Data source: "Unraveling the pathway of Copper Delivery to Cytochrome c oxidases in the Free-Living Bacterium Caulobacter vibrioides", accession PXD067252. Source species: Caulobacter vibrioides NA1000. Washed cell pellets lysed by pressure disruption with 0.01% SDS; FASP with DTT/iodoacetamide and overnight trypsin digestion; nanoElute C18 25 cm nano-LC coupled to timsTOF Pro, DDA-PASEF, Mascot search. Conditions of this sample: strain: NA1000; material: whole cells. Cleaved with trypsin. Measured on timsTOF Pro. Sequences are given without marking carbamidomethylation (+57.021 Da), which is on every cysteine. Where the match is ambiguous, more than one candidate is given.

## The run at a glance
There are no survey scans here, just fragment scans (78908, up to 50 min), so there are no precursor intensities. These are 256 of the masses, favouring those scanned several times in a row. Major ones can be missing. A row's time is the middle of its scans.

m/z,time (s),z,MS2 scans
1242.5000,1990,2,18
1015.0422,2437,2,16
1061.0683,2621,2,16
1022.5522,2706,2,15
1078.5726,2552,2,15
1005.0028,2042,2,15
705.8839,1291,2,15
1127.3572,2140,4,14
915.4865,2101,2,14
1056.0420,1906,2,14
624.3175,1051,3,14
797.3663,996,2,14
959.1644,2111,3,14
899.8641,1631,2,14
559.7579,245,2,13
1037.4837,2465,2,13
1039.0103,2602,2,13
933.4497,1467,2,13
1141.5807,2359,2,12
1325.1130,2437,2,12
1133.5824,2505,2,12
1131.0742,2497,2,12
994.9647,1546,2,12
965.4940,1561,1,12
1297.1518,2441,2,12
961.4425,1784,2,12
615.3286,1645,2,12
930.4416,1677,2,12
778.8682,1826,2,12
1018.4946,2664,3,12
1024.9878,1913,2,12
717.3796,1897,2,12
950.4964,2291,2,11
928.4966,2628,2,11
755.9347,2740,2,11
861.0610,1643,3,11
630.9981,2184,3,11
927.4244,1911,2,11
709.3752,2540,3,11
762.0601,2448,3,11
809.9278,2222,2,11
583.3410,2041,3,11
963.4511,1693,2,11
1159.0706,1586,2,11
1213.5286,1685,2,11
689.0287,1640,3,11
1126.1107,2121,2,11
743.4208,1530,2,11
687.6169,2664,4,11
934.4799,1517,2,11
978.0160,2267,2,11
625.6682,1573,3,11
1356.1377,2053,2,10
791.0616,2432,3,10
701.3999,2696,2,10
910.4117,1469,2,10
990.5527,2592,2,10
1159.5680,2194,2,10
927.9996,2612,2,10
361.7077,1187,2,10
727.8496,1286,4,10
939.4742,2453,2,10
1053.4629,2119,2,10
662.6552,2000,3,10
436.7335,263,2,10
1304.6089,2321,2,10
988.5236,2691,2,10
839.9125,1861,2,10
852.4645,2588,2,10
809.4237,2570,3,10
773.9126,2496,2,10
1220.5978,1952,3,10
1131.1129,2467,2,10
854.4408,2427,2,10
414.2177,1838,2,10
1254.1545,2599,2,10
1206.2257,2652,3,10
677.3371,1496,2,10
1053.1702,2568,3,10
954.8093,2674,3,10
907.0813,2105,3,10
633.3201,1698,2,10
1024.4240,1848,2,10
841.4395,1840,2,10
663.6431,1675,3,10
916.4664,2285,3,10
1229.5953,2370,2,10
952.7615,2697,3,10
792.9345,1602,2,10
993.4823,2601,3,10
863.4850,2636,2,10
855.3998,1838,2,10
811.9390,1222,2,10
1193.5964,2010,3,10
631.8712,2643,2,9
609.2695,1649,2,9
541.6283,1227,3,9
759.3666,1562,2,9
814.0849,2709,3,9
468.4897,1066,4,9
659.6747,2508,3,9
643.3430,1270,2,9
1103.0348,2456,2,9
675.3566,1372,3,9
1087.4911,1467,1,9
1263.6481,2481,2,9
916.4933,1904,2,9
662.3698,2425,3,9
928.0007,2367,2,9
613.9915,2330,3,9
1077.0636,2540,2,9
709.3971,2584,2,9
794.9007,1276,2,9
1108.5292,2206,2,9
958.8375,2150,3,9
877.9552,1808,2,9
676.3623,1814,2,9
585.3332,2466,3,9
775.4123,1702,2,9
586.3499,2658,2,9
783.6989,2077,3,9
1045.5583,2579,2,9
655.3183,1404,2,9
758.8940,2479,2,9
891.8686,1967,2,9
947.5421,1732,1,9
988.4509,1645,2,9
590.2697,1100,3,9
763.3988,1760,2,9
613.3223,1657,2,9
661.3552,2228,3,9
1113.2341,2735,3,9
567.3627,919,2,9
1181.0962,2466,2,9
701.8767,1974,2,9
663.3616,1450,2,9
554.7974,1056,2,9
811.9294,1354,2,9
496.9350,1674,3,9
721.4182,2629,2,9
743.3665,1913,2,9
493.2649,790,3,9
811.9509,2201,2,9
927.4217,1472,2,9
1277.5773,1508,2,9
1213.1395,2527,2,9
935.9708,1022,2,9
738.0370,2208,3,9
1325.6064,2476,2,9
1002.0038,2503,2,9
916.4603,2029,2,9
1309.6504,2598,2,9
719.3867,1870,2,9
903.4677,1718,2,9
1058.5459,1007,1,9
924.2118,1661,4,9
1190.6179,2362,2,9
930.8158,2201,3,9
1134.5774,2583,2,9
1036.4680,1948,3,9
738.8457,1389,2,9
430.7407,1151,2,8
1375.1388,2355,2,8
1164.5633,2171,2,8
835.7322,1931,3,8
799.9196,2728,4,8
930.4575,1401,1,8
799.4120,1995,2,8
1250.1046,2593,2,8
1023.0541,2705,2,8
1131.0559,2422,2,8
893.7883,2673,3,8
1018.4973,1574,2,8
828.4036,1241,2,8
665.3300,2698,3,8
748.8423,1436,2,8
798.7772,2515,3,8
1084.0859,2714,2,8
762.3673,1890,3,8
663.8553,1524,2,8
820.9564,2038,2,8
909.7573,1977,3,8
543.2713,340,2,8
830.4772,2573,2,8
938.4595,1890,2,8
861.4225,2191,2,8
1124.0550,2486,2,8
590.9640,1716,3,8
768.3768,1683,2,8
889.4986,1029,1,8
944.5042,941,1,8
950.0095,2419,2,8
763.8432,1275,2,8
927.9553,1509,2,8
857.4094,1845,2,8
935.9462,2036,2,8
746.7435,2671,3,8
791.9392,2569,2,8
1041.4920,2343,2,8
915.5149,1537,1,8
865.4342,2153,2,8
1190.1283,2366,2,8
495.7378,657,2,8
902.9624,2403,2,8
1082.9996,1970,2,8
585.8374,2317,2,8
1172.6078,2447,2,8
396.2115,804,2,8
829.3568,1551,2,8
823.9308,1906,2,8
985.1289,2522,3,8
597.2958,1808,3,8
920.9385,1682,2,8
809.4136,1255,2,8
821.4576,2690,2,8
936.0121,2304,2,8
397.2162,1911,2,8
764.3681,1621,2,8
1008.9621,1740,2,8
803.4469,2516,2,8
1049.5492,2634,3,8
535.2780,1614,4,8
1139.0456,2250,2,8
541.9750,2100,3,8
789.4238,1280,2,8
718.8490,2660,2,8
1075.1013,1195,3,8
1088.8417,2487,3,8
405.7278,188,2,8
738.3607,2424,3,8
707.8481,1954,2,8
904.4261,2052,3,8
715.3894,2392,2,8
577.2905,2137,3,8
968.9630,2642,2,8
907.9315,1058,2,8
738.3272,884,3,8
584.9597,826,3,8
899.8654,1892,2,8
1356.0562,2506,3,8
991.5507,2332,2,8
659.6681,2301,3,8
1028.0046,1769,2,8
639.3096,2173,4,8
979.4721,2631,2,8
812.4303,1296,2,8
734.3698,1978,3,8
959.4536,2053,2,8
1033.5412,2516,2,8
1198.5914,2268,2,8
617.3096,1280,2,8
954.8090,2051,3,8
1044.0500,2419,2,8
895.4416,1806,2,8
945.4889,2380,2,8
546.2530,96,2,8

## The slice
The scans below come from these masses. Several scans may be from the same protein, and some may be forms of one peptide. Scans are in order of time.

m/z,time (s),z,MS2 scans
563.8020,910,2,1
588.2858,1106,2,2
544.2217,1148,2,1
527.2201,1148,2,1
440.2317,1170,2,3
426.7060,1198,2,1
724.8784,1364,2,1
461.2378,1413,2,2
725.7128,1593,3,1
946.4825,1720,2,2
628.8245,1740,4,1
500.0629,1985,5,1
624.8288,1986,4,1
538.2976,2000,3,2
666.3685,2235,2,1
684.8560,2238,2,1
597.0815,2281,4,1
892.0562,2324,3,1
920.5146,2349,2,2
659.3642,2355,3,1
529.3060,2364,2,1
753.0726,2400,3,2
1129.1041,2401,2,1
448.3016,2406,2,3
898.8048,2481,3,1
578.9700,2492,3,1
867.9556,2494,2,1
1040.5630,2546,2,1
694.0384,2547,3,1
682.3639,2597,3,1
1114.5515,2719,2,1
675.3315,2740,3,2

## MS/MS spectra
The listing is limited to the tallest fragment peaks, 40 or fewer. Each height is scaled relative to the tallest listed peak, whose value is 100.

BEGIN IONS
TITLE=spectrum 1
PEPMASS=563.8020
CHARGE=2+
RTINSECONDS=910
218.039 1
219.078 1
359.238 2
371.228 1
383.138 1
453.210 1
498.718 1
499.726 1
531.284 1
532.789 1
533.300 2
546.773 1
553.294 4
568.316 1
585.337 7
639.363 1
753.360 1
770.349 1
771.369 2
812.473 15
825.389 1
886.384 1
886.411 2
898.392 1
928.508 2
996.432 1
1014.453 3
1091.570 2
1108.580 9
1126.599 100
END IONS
Ion assignments:
y_3 +AIR 359.238
y_5 +PE 585.337
y_6 2+ +R 371.228
y_7 +A 812.473
y_5-NH3 568.316
parent 1126.599
Best candidate: QADARPEAIR (fairly high, 90%)
Protein: tRNA modification GTPase MnmE (mnmE, B8GW34)

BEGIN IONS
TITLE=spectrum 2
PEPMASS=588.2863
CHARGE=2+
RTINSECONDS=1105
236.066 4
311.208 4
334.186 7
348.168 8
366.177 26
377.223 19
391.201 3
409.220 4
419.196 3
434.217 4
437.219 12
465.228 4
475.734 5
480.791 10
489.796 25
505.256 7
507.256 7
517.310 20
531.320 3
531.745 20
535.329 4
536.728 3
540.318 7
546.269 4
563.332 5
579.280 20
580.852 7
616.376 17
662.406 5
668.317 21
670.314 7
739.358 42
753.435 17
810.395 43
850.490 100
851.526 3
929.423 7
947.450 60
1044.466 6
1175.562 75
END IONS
Ion assignments:
y_3 +CVR 434.217
y_4 +A 505.256
y_5 +Y 668.317
y_6 +A 739.358
y_7 +A 810.395
y_8 +H 947.450
y_9 2+ +D 531.745
b_3 +IDH 366.177
b_4 +A 437.219
y_9-H2O 1044.466
b_3-H2O 348.168
b_4-H2O 419.196
a_4 409.220
parent-H2O 2+ 579.280
parent 1175.562
Best candidate: IDHAAYACVR (high, 99%)
Protein: DNA polymerase I (polA, A0A0H3CCK5)

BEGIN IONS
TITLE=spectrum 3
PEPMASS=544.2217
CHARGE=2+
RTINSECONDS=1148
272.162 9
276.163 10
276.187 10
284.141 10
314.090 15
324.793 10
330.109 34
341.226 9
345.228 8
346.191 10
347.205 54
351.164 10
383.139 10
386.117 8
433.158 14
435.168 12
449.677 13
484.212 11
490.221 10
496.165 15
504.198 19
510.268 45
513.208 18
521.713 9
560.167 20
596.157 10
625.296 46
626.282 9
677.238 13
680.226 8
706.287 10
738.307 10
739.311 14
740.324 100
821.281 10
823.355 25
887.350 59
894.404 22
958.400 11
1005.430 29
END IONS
Ion assignments:
y_3 +ATR 347.205
y_4 +Y 510.268
y_5 +D 625.296
y_6 +D 740.324
y_7 +M(+15.99) 887.350
y_8 +A 958.400
y_7-CH4SO 823.355
y_8-CH4SO 894.404
b_3-H2O 330.109
b_5-H2O 560.167
Best candidate: EAM(+15.99)DDYATR (high, 99%)
Protein: Acetyl-CoA acetyltransferase (CCNA_00938, A0A0H3C4Z7)

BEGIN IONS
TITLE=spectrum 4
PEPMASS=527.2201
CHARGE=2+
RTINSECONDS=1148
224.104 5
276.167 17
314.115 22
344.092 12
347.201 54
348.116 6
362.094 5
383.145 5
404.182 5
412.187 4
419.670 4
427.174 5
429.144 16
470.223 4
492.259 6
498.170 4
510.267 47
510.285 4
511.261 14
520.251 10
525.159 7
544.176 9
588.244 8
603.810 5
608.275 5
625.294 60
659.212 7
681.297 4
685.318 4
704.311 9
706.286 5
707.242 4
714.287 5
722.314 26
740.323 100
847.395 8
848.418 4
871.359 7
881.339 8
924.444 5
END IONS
Compared with scan 3, the neutral mass is about 34.00 Da lighter. Recurring here: that scan's y_3, y_4, y_5 and y_6.
Ion assignments:
y_2 +TR 276.167
y_3 +A 347.201
y_4 +Y 510.267
y_5 +D 625.294
y_6 +D 740.323
y_7 +M 871.359
b_3 +(-18.01)-EAM 314.115
b_4 +D 429.144
b_5 +D 544.176
b_6 +Y 707.242
y_4-H2O 492.259
y_5-NH3 608.275
y_6-H2O 722.314
y_7-H2O 2+ 427.174
Best candidate: (-18.01)-EAMDDYATR (medium, 75%)
Protein: Acetyl-CoA acetyltransferase (CCNA_00938, A0A0H3C4Z7), if the peptide is right

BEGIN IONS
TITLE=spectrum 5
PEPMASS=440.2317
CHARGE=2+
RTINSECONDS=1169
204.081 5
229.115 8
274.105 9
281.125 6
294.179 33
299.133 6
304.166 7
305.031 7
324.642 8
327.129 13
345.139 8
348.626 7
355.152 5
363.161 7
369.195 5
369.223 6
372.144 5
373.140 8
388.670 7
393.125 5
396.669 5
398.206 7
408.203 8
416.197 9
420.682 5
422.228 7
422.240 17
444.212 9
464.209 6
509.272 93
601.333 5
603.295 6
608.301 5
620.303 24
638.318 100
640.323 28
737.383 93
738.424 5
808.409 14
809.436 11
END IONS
Ion assignments:
y_2 +FK 294.179
y_4 +GA 422.240
y_5 +S 509.272
y_6 +E 638.318
y_7 +V 737.383
y_7 2+ 369.195
y_6-H2O 620.303
internal ESG 274.105
internal ESGA 345.139
Best candidate: AAVESGAFK (high, 99%)
Protein: Acetyl-CoA acetyltransferase (CCNA_00938, A0A0H3C4Z7)

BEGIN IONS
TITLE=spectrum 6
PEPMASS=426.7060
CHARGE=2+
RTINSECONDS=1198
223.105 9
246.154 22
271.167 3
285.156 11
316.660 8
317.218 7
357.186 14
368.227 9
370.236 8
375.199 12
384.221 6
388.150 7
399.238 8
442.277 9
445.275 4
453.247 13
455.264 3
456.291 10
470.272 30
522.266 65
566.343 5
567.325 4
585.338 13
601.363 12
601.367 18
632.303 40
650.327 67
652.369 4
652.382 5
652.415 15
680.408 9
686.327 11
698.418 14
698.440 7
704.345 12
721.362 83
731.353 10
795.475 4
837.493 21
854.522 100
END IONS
Ion assignments:
y_2 +AR 246.154
y_3 +E 375.199
y_4 +F 522.266
y_5 +Q 650.327
y_6 +A 721.362
y_3-H2O 357.186
y_5-H2O 2+ 316.660
y_6-NH3 704.345
Best candidate: MAQFEAR (high, 99%)
Protein: DNA polymerase I (polA, A0A0H3CCK5)

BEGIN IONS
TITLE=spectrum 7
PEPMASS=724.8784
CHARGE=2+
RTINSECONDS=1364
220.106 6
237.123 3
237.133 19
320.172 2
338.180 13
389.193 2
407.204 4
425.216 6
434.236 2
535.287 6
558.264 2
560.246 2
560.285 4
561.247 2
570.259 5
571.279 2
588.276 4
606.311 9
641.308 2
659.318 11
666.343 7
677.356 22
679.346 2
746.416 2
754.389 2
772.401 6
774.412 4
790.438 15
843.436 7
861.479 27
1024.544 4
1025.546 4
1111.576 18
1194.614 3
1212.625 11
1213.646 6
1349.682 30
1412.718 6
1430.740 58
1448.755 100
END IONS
Ion assignments:
y_4 434.236
y_5 +T 535.287
y_7 +AA 677.356
y_8 +L 790.438
y_9 +A 861.479
y_10 +Y 1024.544
y_11 +S 1111.576
y_12 +T 1212.625
y_13 +H 1349.682
b_2 +VH 237.133
b_3 +T 338.180
b_4 +S 425.216
b_5 +Y 588.276
b_6 +A 659.318
b_7 +L 772.401
b_8 +A 843.436
y_12-H2O 1194.614
y_13-H2O 2+ 666.343
b_3-H2O 320.172
b_4-H2O 407.204
b_5-H2O 570.259
b_6-H2O 641.308
b_7-H2O 754.389
a_5 560.285
parent 1448.755
y_10 M+1 1025.546
Best candidate: VHTSYALAATTTGR (high, 99%)
Protein: DNA polymerase I (polA, A0A0H3CCK5)

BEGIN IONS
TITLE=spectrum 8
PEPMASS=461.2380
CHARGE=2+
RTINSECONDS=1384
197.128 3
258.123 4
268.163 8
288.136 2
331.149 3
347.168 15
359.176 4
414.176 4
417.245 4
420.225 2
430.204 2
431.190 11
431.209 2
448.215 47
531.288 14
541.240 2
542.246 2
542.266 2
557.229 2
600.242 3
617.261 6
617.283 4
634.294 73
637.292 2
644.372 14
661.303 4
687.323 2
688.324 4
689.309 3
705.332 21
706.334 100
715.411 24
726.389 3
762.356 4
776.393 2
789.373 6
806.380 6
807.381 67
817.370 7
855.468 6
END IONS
Ion assignments: no assignments
Best candidate: no reliable match
Part of the spectrum fits: ITAWTGDR/2 at m/z 460.23, with y_3 347.168, y_4 448.215, y_5 634.294, y_6 705.332, y_7 806.380

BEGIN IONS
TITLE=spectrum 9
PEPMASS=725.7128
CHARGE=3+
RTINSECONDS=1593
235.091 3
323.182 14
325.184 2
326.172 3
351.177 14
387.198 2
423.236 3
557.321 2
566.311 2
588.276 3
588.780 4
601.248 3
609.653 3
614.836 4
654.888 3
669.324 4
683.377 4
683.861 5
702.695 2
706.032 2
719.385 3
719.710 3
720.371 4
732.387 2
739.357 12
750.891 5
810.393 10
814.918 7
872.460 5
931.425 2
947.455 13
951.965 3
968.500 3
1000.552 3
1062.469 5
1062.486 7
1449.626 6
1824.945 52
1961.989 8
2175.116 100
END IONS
Relative to scan 2, this peptide measures about 999.56 Da heavier. The peaks in common include that scan's y_6, y_7 and y_8.
Ion assignments:
y_6 739.357
y_7 +A 810.393
y_8 +H 947.455
y_9 +D 1062.486
y_10 2+ +I 588.276
y_14 2+ 814.918
y_16 +PV 1824.945
y_17 +H 1961.989
b_4 351.177
b_8 2+ 387.198
b_9 +V 872.460
b_10 +K 1000.552
b_11 2+ +I 557.321
b_12 2+ +D 614.836
b_13 2+ +H 683.377
a_4 323.182
parent-H2O 3+ 719.710
parent 2175.116
internal PVE 326.172
Best candidate: AAAHPVEPVKIDHAAYACVR (high, 99%)
Protein: DNA polymerase I (polA, A0A0H3CCK5)

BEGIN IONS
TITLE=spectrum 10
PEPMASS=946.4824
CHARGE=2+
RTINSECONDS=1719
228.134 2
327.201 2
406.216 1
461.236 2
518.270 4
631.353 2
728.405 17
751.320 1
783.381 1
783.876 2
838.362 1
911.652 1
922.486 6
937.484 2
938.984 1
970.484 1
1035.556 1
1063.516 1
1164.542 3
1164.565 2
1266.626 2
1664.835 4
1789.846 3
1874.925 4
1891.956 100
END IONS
Ion assignments:
y_6 518.270
y_7 +I 631.353
y_8 +P 728.405
y_10 +GH 922.486
y_11 +L 1035.556
y_13 +CA 1266.626
y_17 2+ 783.381
y_18 +V 1664.835
b_2 +LN 228.134
b_3 +V 327.201
b_10 970.484
b_12 +GH 1164.565
parent-H2O 2+ 937.484
parent 1891.956
Best candidate: LNVNGGACALGHPIGASGAR (fairly high, 90%)
Protein: Acetyl-CoA acetyltransferase (CCNA_00938, A0A0H3C4Z7)

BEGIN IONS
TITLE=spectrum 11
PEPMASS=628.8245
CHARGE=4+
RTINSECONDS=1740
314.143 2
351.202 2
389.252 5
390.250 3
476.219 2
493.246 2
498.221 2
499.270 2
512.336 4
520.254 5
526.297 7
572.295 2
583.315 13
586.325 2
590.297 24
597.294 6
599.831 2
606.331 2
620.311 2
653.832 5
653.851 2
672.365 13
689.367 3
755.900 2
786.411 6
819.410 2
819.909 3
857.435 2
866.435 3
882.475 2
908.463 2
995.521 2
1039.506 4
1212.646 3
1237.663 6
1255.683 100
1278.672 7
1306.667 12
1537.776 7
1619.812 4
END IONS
Ion assignments:
y_4 493.246
y_5 +P 590.297
y_6 +V 689.367
y_7 +P 786.411
b_10 1039.506
b_10 2+ 520.254
b_12 2+ +PG 597.294
b_13 +L 1306.667
b_13 2+ 653.832
y_4-NH3 476.219
y_5-CH4SO 526.297
b_16-H2O 2+ 819.410
a_13 1278.672
b_16-H2O 2+ M+1 819.909
Best candidate: VVSHAAHAHEPGLFTTAPVPAM(+15.99)QK (fairly high, 90%)
Protein: Acetyl-CoA acetyltransferase (CCNA_00938, A0A0H3C4Z7)

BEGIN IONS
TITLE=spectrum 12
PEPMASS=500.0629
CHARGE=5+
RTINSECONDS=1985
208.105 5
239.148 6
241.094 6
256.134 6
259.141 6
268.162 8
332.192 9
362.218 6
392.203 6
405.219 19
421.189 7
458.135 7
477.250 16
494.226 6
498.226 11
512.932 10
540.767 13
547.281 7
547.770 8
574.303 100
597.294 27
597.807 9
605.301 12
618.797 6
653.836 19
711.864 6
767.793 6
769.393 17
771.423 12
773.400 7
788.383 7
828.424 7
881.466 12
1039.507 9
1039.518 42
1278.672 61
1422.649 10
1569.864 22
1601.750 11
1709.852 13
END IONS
Relative to scan 11, the neutral mass is about 15.99 Da lighter. Recurring here: scan 11's b_10, b_12 2+ and b_13 2+. Moved by the same mass: that scan's y_4 to 477.250, y_5 to 574.303.
Ion assignments:
y_4 477.250
y_5 +P 574.303
b_8 773.400
b_10 +HE 1039.507
b_12 2+ +PG 597.294
b_13 2+ +L 653.836
b_16 2+ +FTT 828.424
b_3-H2O 268.162
b_4-H2O 405.219
Best candidate: VVSHAAHAHEPGLFTTAPVPAMQK (fairly high, 90%)
Protein: Acetyl-CoA acetyltransferase (CCNA_00938, A0A0H3C4Z7)

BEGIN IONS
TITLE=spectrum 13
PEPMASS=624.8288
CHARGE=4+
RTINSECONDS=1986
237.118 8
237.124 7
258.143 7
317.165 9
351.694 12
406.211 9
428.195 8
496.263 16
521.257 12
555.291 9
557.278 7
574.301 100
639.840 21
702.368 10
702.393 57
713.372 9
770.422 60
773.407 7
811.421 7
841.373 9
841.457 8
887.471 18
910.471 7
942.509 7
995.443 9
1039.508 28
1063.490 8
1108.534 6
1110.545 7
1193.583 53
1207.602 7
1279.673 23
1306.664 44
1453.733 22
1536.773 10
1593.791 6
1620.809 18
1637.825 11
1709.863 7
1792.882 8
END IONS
Same neutral mass as scan 12, in a different charge state and at about the same time. The peaks in common include that scan's b_8, b_10 and y_5.
Ion assignments:
y_3 +MQK 406.211
y_5 +PA 574.301
y_7 +PV 770.422
y_8 +A 841.457
y_9 +T 942.509
b_7 702.368
b_8 +A 773.407
b_9 +H 910.471
b_10 +E 1039.508
b_12 +PG 1193.583
b_13 +L 1306.664
b_14 +F 1453.733
y_2-NH3 258.143
y_5-NH3 557.278
b_15-H2O 1536.773
b_16-H2O 1637.825
internal PAMQ 428.195
Best candidate: VVSHAAHAHEPGLFTTAPVPAMQK (high, 99%)
Protein: Acetyl-CoA acetyltransferase (CCNA_00938, A0A0H3C4Z7)

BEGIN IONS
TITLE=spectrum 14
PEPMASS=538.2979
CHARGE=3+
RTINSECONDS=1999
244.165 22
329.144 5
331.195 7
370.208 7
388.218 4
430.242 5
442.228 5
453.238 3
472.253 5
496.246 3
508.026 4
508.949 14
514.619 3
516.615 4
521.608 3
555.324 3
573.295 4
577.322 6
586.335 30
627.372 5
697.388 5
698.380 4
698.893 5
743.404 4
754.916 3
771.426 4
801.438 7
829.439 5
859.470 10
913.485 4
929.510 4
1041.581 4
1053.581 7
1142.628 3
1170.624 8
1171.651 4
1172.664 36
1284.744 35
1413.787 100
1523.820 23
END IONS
Ion assignments:
y_2 +PK 244.165
y_3 +S 331.195
y_4 +G 388.218
y_8 859.470
y_8 2+ 430.242
y_11 +VGR 1171.651
y_11 2+ 586.335
y_12 +L 1284.744
y_13 +E 1413.787
y_14 2+ +Q 771.426
y_14 3+ 514.619
b_3 +AQE 329.144
b_4 +L 442.228
y_4-H2O 370.208
y_11-H2O 2+ 577.322
y_13-H2O 2+ 698.380
y_13-NH3 2+ 698.893
y_14-H2O 1523.820
internal PFNL 472.253
Best candidate: AQELVGRPFNLGSPK (high, 99%)
Protein: DNA polymerase I (polA, A0A0H3CCK5)

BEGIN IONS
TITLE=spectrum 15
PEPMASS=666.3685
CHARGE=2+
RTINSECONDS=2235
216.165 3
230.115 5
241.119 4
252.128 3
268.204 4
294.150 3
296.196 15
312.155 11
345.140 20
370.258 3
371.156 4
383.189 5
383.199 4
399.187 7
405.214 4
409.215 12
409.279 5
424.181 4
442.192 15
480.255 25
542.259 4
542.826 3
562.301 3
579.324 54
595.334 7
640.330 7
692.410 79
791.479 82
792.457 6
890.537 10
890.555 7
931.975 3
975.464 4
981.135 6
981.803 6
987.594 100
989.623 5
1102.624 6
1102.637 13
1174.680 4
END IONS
Ion assignments:
y_3 +YAR 409.215
y_4 +A 480.255
y_5 +V 579.324
y_6 +I 692.410
y_7 +V 791.479
y_8 +V 890.537
y_9 +P 987.594
y_10 +D 1102.624
b_3 +SAA 230.115
b_4 +D 345.140
b_5 +P 442.192
b_7 +VV 640.330
y_5-NH3 562.301
b_5-H2O 424.181
internal PVV 296.196
internal DPV 312.155
internal ADPV 383.189
internal VAYA 405.214
internal PVVI 409.279
Best candidate: SAADPVVIVAYAR (high, 99%)
Protein: Acetyl-CoA acetyltransferase (CCNA_00938, A0A0H3C4Z7)

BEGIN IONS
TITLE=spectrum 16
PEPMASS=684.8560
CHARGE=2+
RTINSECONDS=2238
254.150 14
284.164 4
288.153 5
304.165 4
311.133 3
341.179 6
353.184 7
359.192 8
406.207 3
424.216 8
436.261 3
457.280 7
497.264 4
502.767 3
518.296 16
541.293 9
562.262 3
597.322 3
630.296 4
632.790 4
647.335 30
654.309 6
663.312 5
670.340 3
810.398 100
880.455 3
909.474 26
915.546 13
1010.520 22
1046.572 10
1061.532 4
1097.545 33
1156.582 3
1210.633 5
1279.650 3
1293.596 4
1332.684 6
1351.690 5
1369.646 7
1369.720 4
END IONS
Ion assignments:
y_2 +ER 304.165
y_4 +TL 518.296
y_5 +E 647.335
y_6 +Y 810.398
y_7 +V 909.474
y_8 +T 1010.520
y_9 +S 1097.545
y_10 +L 1210.633
b_4 359.192
y_11-H2O 1279.650
b_3-H2O 254.150
b_4-H2O 341.179
b_6-H2O 541.293
internal SLS 288.153
Best candidate: ASLSTVYETLER (high, 99%)
Protein: DNA polymerase I (polA, A0A0H3CCK5)

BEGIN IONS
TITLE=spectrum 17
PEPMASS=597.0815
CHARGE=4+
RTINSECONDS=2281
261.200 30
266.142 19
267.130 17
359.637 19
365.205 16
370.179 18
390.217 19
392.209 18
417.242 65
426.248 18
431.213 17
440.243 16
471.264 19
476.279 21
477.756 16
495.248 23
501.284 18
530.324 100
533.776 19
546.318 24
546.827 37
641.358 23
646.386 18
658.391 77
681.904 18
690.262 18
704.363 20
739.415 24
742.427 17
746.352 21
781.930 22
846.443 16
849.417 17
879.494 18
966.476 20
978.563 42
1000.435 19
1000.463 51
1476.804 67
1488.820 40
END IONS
Ion assignments:
y_3 +ELR 417.242
y_4 +I 530.324
y_5 +Q 658.391
b_8 742.427
b_9 +H 879.494
b_9 2+ 440.243
b_10 +V 978.563
b_11 2+ +L 546.318
b_13 2+ +IS 646.386
b_14 2+ +A 681.904
b_15 2+ +D 739.415
y_5-NH3 641.358
y_13-H2O 1488.820
Best candidate: KAFVAAPGHVLISADYSQIELR (fairly high, 90%)
Protein: DNA polymerase I (polA, A0A0H3CCK5)

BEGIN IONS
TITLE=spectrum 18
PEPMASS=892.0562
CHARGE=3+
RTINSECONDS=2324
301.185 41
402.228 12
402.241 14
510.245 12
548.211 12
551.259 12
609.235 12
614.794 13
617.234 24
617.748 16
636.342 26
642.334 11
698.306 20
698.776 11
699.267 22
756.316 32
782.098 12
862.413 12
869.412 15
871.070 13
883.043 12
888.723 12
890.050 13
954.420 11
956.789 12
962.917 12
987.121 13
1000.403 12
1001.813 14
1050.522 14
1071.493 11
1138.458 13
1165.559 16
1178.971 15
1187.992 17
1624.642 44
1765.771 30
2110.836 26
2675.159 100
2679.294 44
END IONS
Ion assignments:
y_3 +PGK 301.185
y_4 +T 402.241
y_6 +AY 636.342
y_10 1050.522
y_11 +D 1165.559
b_5 551.259
b_6 +M(+15.99) 698.306
b_10 2+ 617.234
b_11 2+ +Y 698.776
b_13 +LD 1624.642
y_8-H2O 862.413
b_20-NH3 2+ 1178.971
Best candidate: IGHDQM(+15.99)WDSM(+15.99)YLDGLEDAYTPGK (fairly high, 90%)
Protein: Acetyl-CoA acetyltransferase (CCNA_00938, A0A0H3C4Z7)

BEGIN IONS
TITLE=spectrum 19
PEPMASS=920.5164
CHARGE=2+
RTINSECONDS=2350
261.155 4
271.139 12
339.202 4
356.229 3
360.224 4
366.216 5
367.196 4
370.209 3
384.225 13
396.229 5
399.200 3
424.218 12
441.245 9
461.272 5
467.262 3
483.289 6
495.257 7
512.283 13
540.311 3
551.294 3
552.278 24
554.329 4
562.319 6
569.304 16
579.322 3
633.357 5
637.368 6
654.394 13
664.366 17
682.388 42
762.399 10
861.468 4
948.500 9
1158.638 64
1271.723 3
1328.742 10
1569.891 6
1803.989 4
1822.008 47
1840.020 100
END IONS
Ion assignments:
y_2 +NK 261.155
y_3 +V 360.224
y_4 +T 461.272
y_5 +T 562.319
y_6 +A 633.357
y_7 +E 762.399
y_8 +V 861.468
y_9 +S 948.500
y_11 +PL 1158.638
y_12 +L 1271.723
y_13 +G 1328.742
y_16 +LGA 1569.891
b_3 +QAA 271.139
b_4 +L 384.225
b_5 +G 441.245
b_6 +A 512.283
b_7 +G 569.304
b_8 +L 682.388
b_4-H2O 366.216
b_4-NH3 367.196
b_5-NH3 424.218
b_6-NH3 495.257
b_7-H2O 551.294
b_7-NH3 552.278
a_4 356.229
a_8 654.394
parent 1840.020
internal AGLP 339.202
Best candidate: QAALGAGLPLSVEATTVNK (high, 99%)
Protein: Acetyl-CoA acetyltransferase (CCNA_00938, A0A0H3C4Z7)

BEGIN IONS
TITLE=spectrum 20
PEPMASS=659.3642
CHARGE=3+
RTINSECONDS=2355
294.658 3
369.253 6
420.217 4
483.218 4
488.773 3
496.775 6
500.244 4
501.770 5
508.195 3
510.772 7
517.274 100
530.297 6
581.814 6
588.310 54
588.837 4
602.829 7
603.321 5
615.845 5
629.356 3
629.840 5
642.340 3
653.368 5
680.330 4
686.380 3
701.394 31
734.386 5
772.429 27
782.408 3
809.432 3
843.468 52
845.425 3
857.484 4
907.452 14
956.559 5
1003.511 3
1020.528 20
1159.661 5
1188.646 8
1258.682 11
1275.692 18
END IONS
Ion assignments:
y_4 420.217
y_5 +P 517.274
y_6 +A 588.310
y_6 2+ 294.658
y_7 +I 701.394
y_8 +A 772.429
y_9 +A 843.468
y_10 +I 956.559
b_8 907.452
b_9 +L 1020.528
b_9 2+ 510.772
b_11 2+ +IA 602.829
b_12 +A 1275.692
y_5-NH3 500.244
b_9-NH3 1003.511
b_9-H2O 2+ 501.770
b_12-NH3 1258.682
b_12-NH3 2+ 629.840
b_13-NH3 2+ 686.380
parent-H2O 3+ 653.368
Best candidate: LKGTYTENLIAAIAPSTGR (fairly high, 90%)
Protein: DNA polymerase I (polA, A0A0H3CCK5)

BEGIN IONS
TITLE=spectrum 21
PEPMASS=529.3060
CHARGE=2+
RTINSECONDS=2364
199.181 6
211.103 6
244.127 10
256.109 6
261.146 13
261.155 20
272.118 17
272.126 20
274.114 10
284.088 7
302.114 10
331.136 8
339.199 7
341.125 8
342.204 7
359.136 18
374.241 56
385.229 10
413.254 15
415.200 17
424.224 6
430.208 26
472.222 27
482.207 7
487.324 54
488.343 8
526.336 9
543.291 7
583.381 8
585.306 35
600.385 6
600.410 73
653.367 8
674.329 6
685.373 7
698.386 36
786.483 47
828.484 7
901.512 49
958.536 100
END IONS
Ion assignments:
y_2 +NK 261.155
y_3 +L 374.241
y_4 +I 487.324
y_5 +L 600.410
y_6 +W 786.483
y_7 +D 901.512
y_8 +G 958.536
b_3 +VGD 272.126
y_5-NH3 583.381
y_6-NH3 2+ 385.229
a_3 244.127
internal DW 302.114
internal GDW 359.136
internal WLI 413.254
internal DWL 415.200
internal GDWL 472.222
internal WLIL 526.336
Best candidate: VGDWLILNK (high, 99%)
Protein: tRNA modification GTPase MnmE (mnmE, B8GW34)

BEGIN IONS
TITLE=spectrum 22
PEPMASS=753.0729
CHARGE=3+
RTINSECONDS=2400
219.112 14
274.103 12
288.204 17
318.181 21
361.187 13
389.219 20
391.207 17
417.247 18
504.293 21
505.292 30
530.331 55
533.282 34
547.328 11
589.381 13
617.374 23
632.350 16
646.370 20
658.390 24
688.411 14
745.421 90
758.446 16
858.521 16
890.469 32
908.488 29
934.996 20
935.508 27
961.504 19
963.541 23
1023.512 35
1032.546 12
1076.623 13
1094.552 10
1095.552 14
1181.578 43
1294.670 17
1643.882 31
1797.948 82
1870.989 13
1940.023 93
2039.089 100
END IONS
Compared with scan 17, this peptide measures about 128.10 Da lighter. The peaks in common include scan 17's y_3, y_4 and y_5.
Ion assignments:
y_2 +LR 288.204
y_3 +E 417.247
y_4 +I 530.331
y_5 +Q 658.390
y_6 +S 745.421
y_7 +Y 908.488
y_8 +D 1023.512
y_9 +A 1094.552
y_10 +S 1181.578
y_11 +I 1294.670
y_14 +HVL 1643.882
y_16 +PG 1797.948
y_17 2+ +A 934.996
y_18 +A 1940.023
y_19 +V 2039.089
b_2 +AF 219.112
b_3 +V 318.181
b_4 +A 389.219
b_10 963.541
b_11 +I 1076.623
y_7-H2O 890.469
y_18-H2O 2+ 961.504
internal SAD 274.103
internal PGHV 391.207
internal PGHVL 504.293
internal PGHVLI 617.374
Best candidate: AFVAAPGHVLISADYSQIELR (high, 99%)
Protein: DNA polymerase I (polA, A0A0H3CCK5)

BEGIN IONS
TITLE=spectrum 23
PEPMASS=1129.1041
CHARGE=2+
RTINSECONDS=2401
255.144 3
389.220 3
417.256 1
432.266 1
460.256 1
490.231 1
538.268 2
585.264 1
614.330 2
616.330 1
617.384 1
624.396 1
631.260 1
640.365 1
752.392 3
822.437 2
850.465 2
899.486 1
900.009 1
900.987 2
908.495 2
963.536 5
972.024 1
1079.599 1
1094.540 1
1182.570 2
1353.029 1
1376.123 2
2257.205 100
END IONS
Same neutral mass as scan 22, at another charge and at about the same time. Recurring here: that scan's b_4, b_10, y_7 and y_9.
Ion assignments:
y_7 908.495
y_9 +AD 1094.540
y_14 2+ 822.437
y_16 2+ +PG 899.486
b_4 389.220
b_5 +A 460.256
b_7 +PG 614.330
b_9 +HV 850.465
b_10 +L 963.536
parent 2257.205
Best candidate: AFVAAPGHVLISADYSQIELR (fairly high, 90%)
Protein: DNA polymerase I (polA, A0A0H3CCK5)

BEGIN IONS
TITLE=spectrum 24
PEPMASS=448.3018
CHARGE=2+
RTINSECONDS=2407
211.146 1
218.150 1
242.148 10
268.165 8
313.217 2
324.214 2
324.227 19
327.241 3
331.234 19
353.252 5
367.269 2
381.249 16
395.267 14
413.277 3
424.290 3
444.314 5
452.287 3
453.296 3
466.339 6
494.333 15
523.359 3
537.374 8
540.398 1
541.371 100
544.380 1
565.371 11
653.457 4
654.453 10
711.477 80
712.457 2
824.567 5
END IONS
Ion assignments:
y_2 +AK 218.150
y_3 +L 331.234
y_4 +I 444.314
y_5 +P 541.371
y_6 +L 654.453
y_7 +G 711.477
y_8 +L 824.567
b_3 +ALG 242.148
b_5 +LP 452.287
b_6 +I 565.371
a_5 424.290
a_6 537.374
internal GLP 268.165
internal LPI 324.227
internal LGLP 381.249
internal PILA 395.267
Best candidate: ALGLPILAK (high, 99%)
Protein: Acetyl-CoA acetyltransferase (CCNA_00938, A0A0H3C4Z7)

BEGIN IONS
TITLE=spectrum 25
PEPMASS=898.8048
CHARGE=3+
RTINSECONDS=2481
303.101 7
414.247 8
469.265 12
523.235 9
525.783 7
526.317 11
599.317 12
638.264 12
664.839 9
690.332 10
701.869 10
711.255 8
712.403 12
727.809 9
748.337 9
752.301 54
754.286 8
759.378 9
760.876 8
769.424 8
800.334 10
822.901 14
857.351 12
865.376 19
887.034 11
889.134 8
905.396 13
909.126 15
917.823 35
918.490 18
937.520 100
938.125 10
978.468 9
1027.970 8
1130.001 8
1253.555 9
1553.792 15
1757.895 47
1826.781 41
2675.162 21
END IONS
Ion assignments:
y_4 414.247
y_7 +LGQ 712.403
y_8 +G 769.424
y_10 +PA 937.520
y_10 2+ 469.265
b_7 599.317
b_13 2+ 664.839
b_16 2+ +GCV 822.901
b_17 +L 1757.895
b_11-H2O 2+ 525.783
Best candidate: AGVAGDKVEQIIM(+15.99)GCVLPAGLGQAPAR (fairly high, 90%)
Protein: Acetyl-CoA acetyltransferase (CCNA_00938, A0A0H3C4Z7)

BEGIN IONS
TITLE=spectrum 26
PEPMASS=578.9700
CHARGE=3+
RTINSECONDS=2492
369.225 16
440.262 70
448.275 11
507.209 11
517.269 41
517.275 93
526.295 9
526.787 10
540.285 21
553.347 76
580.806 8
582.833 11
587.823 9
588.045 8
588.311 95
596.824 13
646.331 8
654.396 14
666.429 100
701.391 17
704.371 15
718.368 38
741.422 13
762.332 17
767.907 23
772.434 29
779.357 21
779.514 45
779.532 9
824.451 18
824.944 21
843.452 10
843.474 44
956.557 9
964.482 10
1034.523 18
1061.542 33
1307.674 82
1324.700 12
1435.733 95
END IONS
Against scan 20, the neutral mass is about 241.18 Da lighter. Recurring here: scan 20's y_5, y_6, y_7, y_8, y_9 and y_10. Shifted by that mass: that scan's b_9 to 779.357 (b_7 here), b_12 to 1034.523 (b_10 here).
Ion assignments:
y_5 517.275
y_6 +A 588.311
y_7 +I 701.391
y_8 +A 772.434
y_9 +A 843.474
y_10 +I 956.557
b_7 779.357
b_10 +IAA 1034.523
b_7-NH3 762.332
Best candidate: GTYTENLIAAIAPSTGR (fairly high, 90%)
Protein: DNA polymerase I (polA, A0A0H3CCK5)
Likely also present: RVDAVISHNSIDQVILIAPPR/4 at m/z 579.08, with y_3 369.225, y_4 440.262, y_5 553.347, b_6 654.396, y_6 666.429, y_7 779.514, b_12 1307.674, b_13 1435.733

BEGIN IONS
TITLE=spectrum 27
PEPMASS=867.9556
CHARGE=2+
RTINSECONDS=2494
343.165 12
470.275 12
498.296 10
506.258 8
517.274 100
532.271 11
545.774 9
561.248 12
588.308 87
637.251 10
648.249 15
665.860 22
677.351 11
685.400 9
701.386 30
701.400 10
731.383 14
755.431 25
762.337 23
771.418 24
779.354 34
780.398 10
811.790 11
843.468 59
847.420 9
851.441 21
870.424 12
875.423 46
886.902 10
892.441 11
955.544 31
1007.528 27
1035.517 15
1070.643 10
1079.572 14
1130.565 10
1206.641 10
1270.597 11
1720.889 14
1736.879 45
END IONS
The same neutral mass as scan 26, in a different charge state and at about the same time. Recurring here: that scan's b_7, y_5, y_6, y_7 and y_9.
Ion assignments:
y_5 517.274
y_6 +A 588.308
y_7 +I 701.400
y_9 +AA 843.468
b_7 779.354
b_8 +I 892.441
y_10-NH3 2+ 470.275
y_15-NH3 2+ 780.398
b_7-NH3 762.337
b_8-NH3 875.423
b_11-NH3 1130.565
Best candidate: GTYTENLIAAIAPSTGR (fairly high, 90%)
Protein: DNA polymerase I (polA, A0A0H3CCK5)

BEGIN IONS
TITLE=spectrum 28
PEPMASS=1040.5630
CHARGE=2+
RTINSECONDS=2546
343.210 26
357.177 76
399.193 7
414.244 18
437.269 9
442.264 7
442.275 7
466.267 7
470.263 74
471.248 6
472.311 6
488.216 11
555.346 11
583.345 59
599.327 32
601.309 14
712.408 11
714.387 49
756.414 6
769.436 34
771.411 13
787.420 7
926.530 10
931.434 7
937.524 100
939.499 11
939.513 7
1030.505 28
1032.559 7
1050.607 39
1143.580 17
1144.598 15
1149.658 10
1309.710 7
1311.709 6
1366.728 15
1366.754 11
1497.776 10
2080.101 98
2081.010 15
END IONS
Relative to scan 25, this peptide measures about 614.28 Da lighter. Shared peaks include scan 25's y_4, y_7, y_8 and y_10.
Ion assignments:
y_3 +PAR 343.210
y_4 +A 414.244
y_6 +GQ 599.327
y_7 +L 712.408
y_8 +G 769.436
y_10 +PA 937.524
y_11 +L 1050.607
y_12 +V 1149.658
y_13 +C 1309.710
y_14 +G 1366.728
y_15 +M 1497.776
b_3 +VEQ 357.177
b_4 +I 470.263
b_5 +I 583.345
b_6 +M 714.387
b_7 +G 771.411
b_8 +C 931.434
b_9 +V 1030.505
b_10 +L 1143.580
a_4 442.264
parent 2080.101
Best candidate: VEQIIMGCVLPAGLGQAPAR (high, 99%)
Protein: Acetyl-CoA acetyltransferase (CCNA_00938, A0A0H3C4Z7)

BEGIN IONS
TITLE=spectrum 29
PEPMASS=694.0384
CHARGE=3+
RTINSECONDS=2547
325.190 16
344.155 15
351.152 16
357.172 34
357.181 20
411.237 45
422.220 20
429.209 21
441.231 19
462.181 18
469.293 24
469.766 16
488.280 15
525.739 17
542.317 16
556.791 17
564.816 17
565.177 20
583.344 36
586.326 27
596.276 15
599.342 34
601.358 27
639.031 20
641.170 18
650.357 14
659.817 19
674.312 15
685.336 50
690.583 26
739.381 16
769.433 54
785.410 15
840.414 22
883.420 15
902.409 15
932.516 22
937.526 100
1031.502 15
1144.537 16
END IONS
The same neutral mass as scan 28, at another charge and at about the same time. Recurring here: that scan's b_3, b_5, y_8 and y_10.
Ion assignments:
y_8 769.433
y_10 +PA 937.526
b_3 +VEQ 357.181
b_5 +II 583.344
internal IMGC 462.181
Best candidate: VEQIIMGCVLPAGLGQAPAR (low, 60%)
Protein: Acetyl-CoA acetyltransferase (CCNA_00938, A0A0H3C4Z7), if the peptide is right

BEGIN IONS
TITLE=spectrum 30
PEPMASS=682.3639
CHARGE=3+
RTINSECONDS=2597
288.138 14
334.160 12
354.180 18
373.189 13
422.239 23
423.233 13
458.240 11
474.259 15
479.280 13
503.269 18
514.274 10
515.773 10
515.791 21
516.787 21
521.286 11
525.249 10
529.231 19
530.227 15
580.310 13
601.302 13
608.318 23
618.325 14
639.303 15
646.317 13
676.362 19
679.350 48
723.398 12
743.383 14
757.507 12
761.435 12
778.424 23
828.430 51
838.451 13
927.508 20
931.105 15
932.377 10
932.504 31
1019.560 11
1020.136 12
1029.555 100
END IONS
Ion assignments:
y_5 521.286
y_6 +S 608.318
y_7 +A 679.350
y_8 +V 778.424
y_10 +GP 932.504
y_11 +P 1029.555
b_6 646.317
y_10-NH3 2+ 458.240
b_5-NH3 530.227
b_8-H2O 828.430
b_9-H2O 927.508
a_6 618.325
parent-H2O 3+ 676.362
internal PGPVA 422.239
Best candidate: QFGVDVISVAPGPVASGFAAR (fairly high, 90%)
Protein: Short chain dehydrogenase (CCNA_02422, A0A0H3CAL7)

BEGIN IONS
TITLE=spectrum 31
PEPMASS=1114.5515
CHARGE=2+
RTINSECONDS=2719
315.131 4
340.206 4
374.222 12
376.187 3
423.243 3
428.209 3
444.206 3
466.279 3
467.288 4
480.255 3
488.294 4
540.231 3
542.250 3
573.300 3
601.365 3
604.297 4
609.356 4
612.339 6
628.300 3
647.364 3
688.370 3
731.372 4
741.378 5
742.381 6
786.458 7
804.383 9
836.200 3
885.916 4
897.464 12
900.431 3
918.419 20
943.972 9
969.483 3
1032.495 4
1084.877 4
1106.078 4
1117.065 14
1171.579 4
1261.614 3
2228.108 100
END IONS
Ion assignments:
y_3 +AQR 374.222
y_5 +TE 604.297
y_7 +AE 804.383
y_9 +ID 1032.495
y_10 2+ +L 573.300
y_18 2+ 943.972
b_6 612.339
b_7 +E 741.378
b_9 +GV 897.464
parent 2228.108
Best candidate: LDLAQAEGVADLIDAETEAQR (fairly high, 90%)
Protein: tRNA modification GTPase MnmE (mnmE, B8GW34)

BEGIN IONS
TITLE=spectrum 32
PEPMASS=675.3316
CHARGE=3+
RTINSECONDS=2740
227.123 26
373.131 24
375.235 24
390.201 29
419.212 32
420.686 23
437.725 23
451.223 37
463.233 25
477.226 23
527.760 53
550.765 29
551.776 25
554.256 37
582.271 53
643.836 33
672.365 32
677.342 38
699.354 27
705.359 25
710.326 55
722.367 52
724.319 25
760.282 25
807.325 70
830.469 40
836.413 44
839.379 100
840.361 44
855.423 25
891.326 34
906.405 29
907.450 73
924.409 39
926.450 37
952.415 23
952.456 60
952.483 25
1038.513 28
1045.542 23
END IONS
Ion assignments:
y_3 +EFR 451.223
y_4 +M 582.271
y_5 +Q 710.326
y_6 +E 839.379
y_7 +L 952.456
b_9 2+ 463.233
b_8-H2O 836.413
b_9-H2O 907.450
b_10-H2O 2+ 527.760
internal FLE 390.201
Best candidate: EPDKEALAAFLEQMEFR (fairly high, 90%)
Protein: DNA polymerase I (polA, A0A0H3CCK5)

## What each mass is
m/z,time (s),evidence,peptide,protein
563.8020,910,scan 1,QADARPEAIR,mnmE
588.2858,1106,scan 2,IDHAAYACVR,polA
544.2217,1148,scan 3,EAM(+15.99)DDYATR,Acetyl-CoA acetyltransferase (A0A0H3C4Z7)
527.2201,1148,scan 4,(-18.01)-EAMDDYATR (uncertain),"Acetyl-CoA acetyltransferase (A0A0H3C4Z7), if the peptide is right"
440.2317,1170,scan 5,AAVESGAFK,Acetyl-CoA acetyltransferase (A0A0H3C4Z7)
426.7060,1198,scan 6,MAQFEAR,polA
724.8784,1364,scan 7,VHTSYALAATTTGR,polA
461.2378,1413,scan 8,no label,-
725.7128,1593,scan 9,AAAHPVEPVKIDHAAYACVR,polA
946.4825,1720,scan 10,LNVNGGACALGHPIGASGAR,Acetyl-CoA acetyltransferase (A0A0H3C4Z7)
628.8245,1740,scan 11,VVSHAAHAHEPGLFTTAPVPAM(+15.99)QK,Acetyl-CoA acetyltransferase (A0A0H3C4Z7)
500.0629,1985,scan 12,VVSHAAHAHEPGLFTTAPVPAMQK,Acetyl-CoA acetyltransferase (A0A0H3C4Z7)
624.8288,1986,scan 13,VVSHAAHAHEPGLFTTAPVPAMQK,Acetyl-CoA acetyltransferase (A0A0H3C4Z7)
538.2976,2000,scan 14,AQELVGRPFNLGSPK,polA
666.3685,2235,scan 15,SAADPVVIVAYAR,Acetyl-CoA acetyltransferase (A0A0H3C4Z7)
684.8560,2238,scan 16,ASLSTVYETLER,polA
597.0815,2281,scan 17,KAFVAAPGHVLISADYSQIELR,polA
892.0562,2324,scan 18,IGHDQM(+15.99)WDSM(+15.99)YLDGLEDAYTPGK,Acetyl-CoA acetyltransferase (A0A0H3C4Z7)
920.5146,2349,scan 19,QAALGAGLPLSVEATTVNK,Acetyl-CoA acetyltransferase (A0A0H3C4Z7)
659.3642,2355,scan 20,LKGTYTENLIAAIAPSTGR,polA
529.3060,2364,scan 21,VGDWLILNK,mnmE
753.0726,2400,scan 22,AFVAAPGHVLISADYSQIELR,polA
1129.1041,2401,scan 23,AFVAAPGHVLISADYSQIELR,polA
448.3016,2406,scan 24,ALGLPILAK,Acetyl-CoA acetyltransferase (A0A0H3C4Z7)
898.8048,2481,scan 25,AGVAGDKVEQIIM(+15.99)GCVLPAGLGQAPAR,Acetyl-CoA acetyltransferase (A0A0H3C4Z7)
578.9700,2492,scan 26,GTYTENLIAAIAPSTGR,polA
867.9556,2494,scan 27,GTYTENLIAAIAPSTGR,polA
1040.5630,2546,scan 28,VEQIIMGCVLPAGLGQAPAR,Acetyl-CoA acetyltransferase (A0A0H3C4Z7)
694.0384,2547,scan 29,VEQIIMGCVLPAGLGQAPAR (uncertain),"Acetyl-CoA acetyltransferase (A0A0H3C4Z7), if the peptide is right"
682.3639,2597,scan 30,QFGVDVISVAPGPVASGFAAR,Short chain dehydrogenase (A0A0H3CAL7)
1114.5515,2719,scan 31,LDLAQAEGVADLIDAETEAQR,mnmE
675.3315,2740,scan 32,EPDKEALAAFLEQMEFR,polA

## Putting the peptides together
- Scans 1, 21 and 31: 3 peptides of tRNA modification GTPase MnmE (mnmE, B8GW34). These scans cover residues 117-137 and 306-324 of its 446 residues.
- Scans 2, 6, 7, 9, 14, 16, 17, 20, 22, 23, 26, 27 and 32: 11 peptides of DNA polymerase I (polA, A0A0H3CCK5). These scans cover residues 282-298, 339-358, 551-562, 594-615, 667-699 and 722-743 of its 963 residues.
- Scans 3, 5, 10, 11, 12, 13, 15, 18, 19, 24, 25 and 28: 10 peptides of Acetyl-CoA acetyltransferase (CCNA_00938, A0A0H3C4Z7). These scans cover residues 2-14, 44-89, 137-159, 177-185, 192-200, 269-301 and 340-359 of its 395 residues. Scans 4 and 29 may belong here too.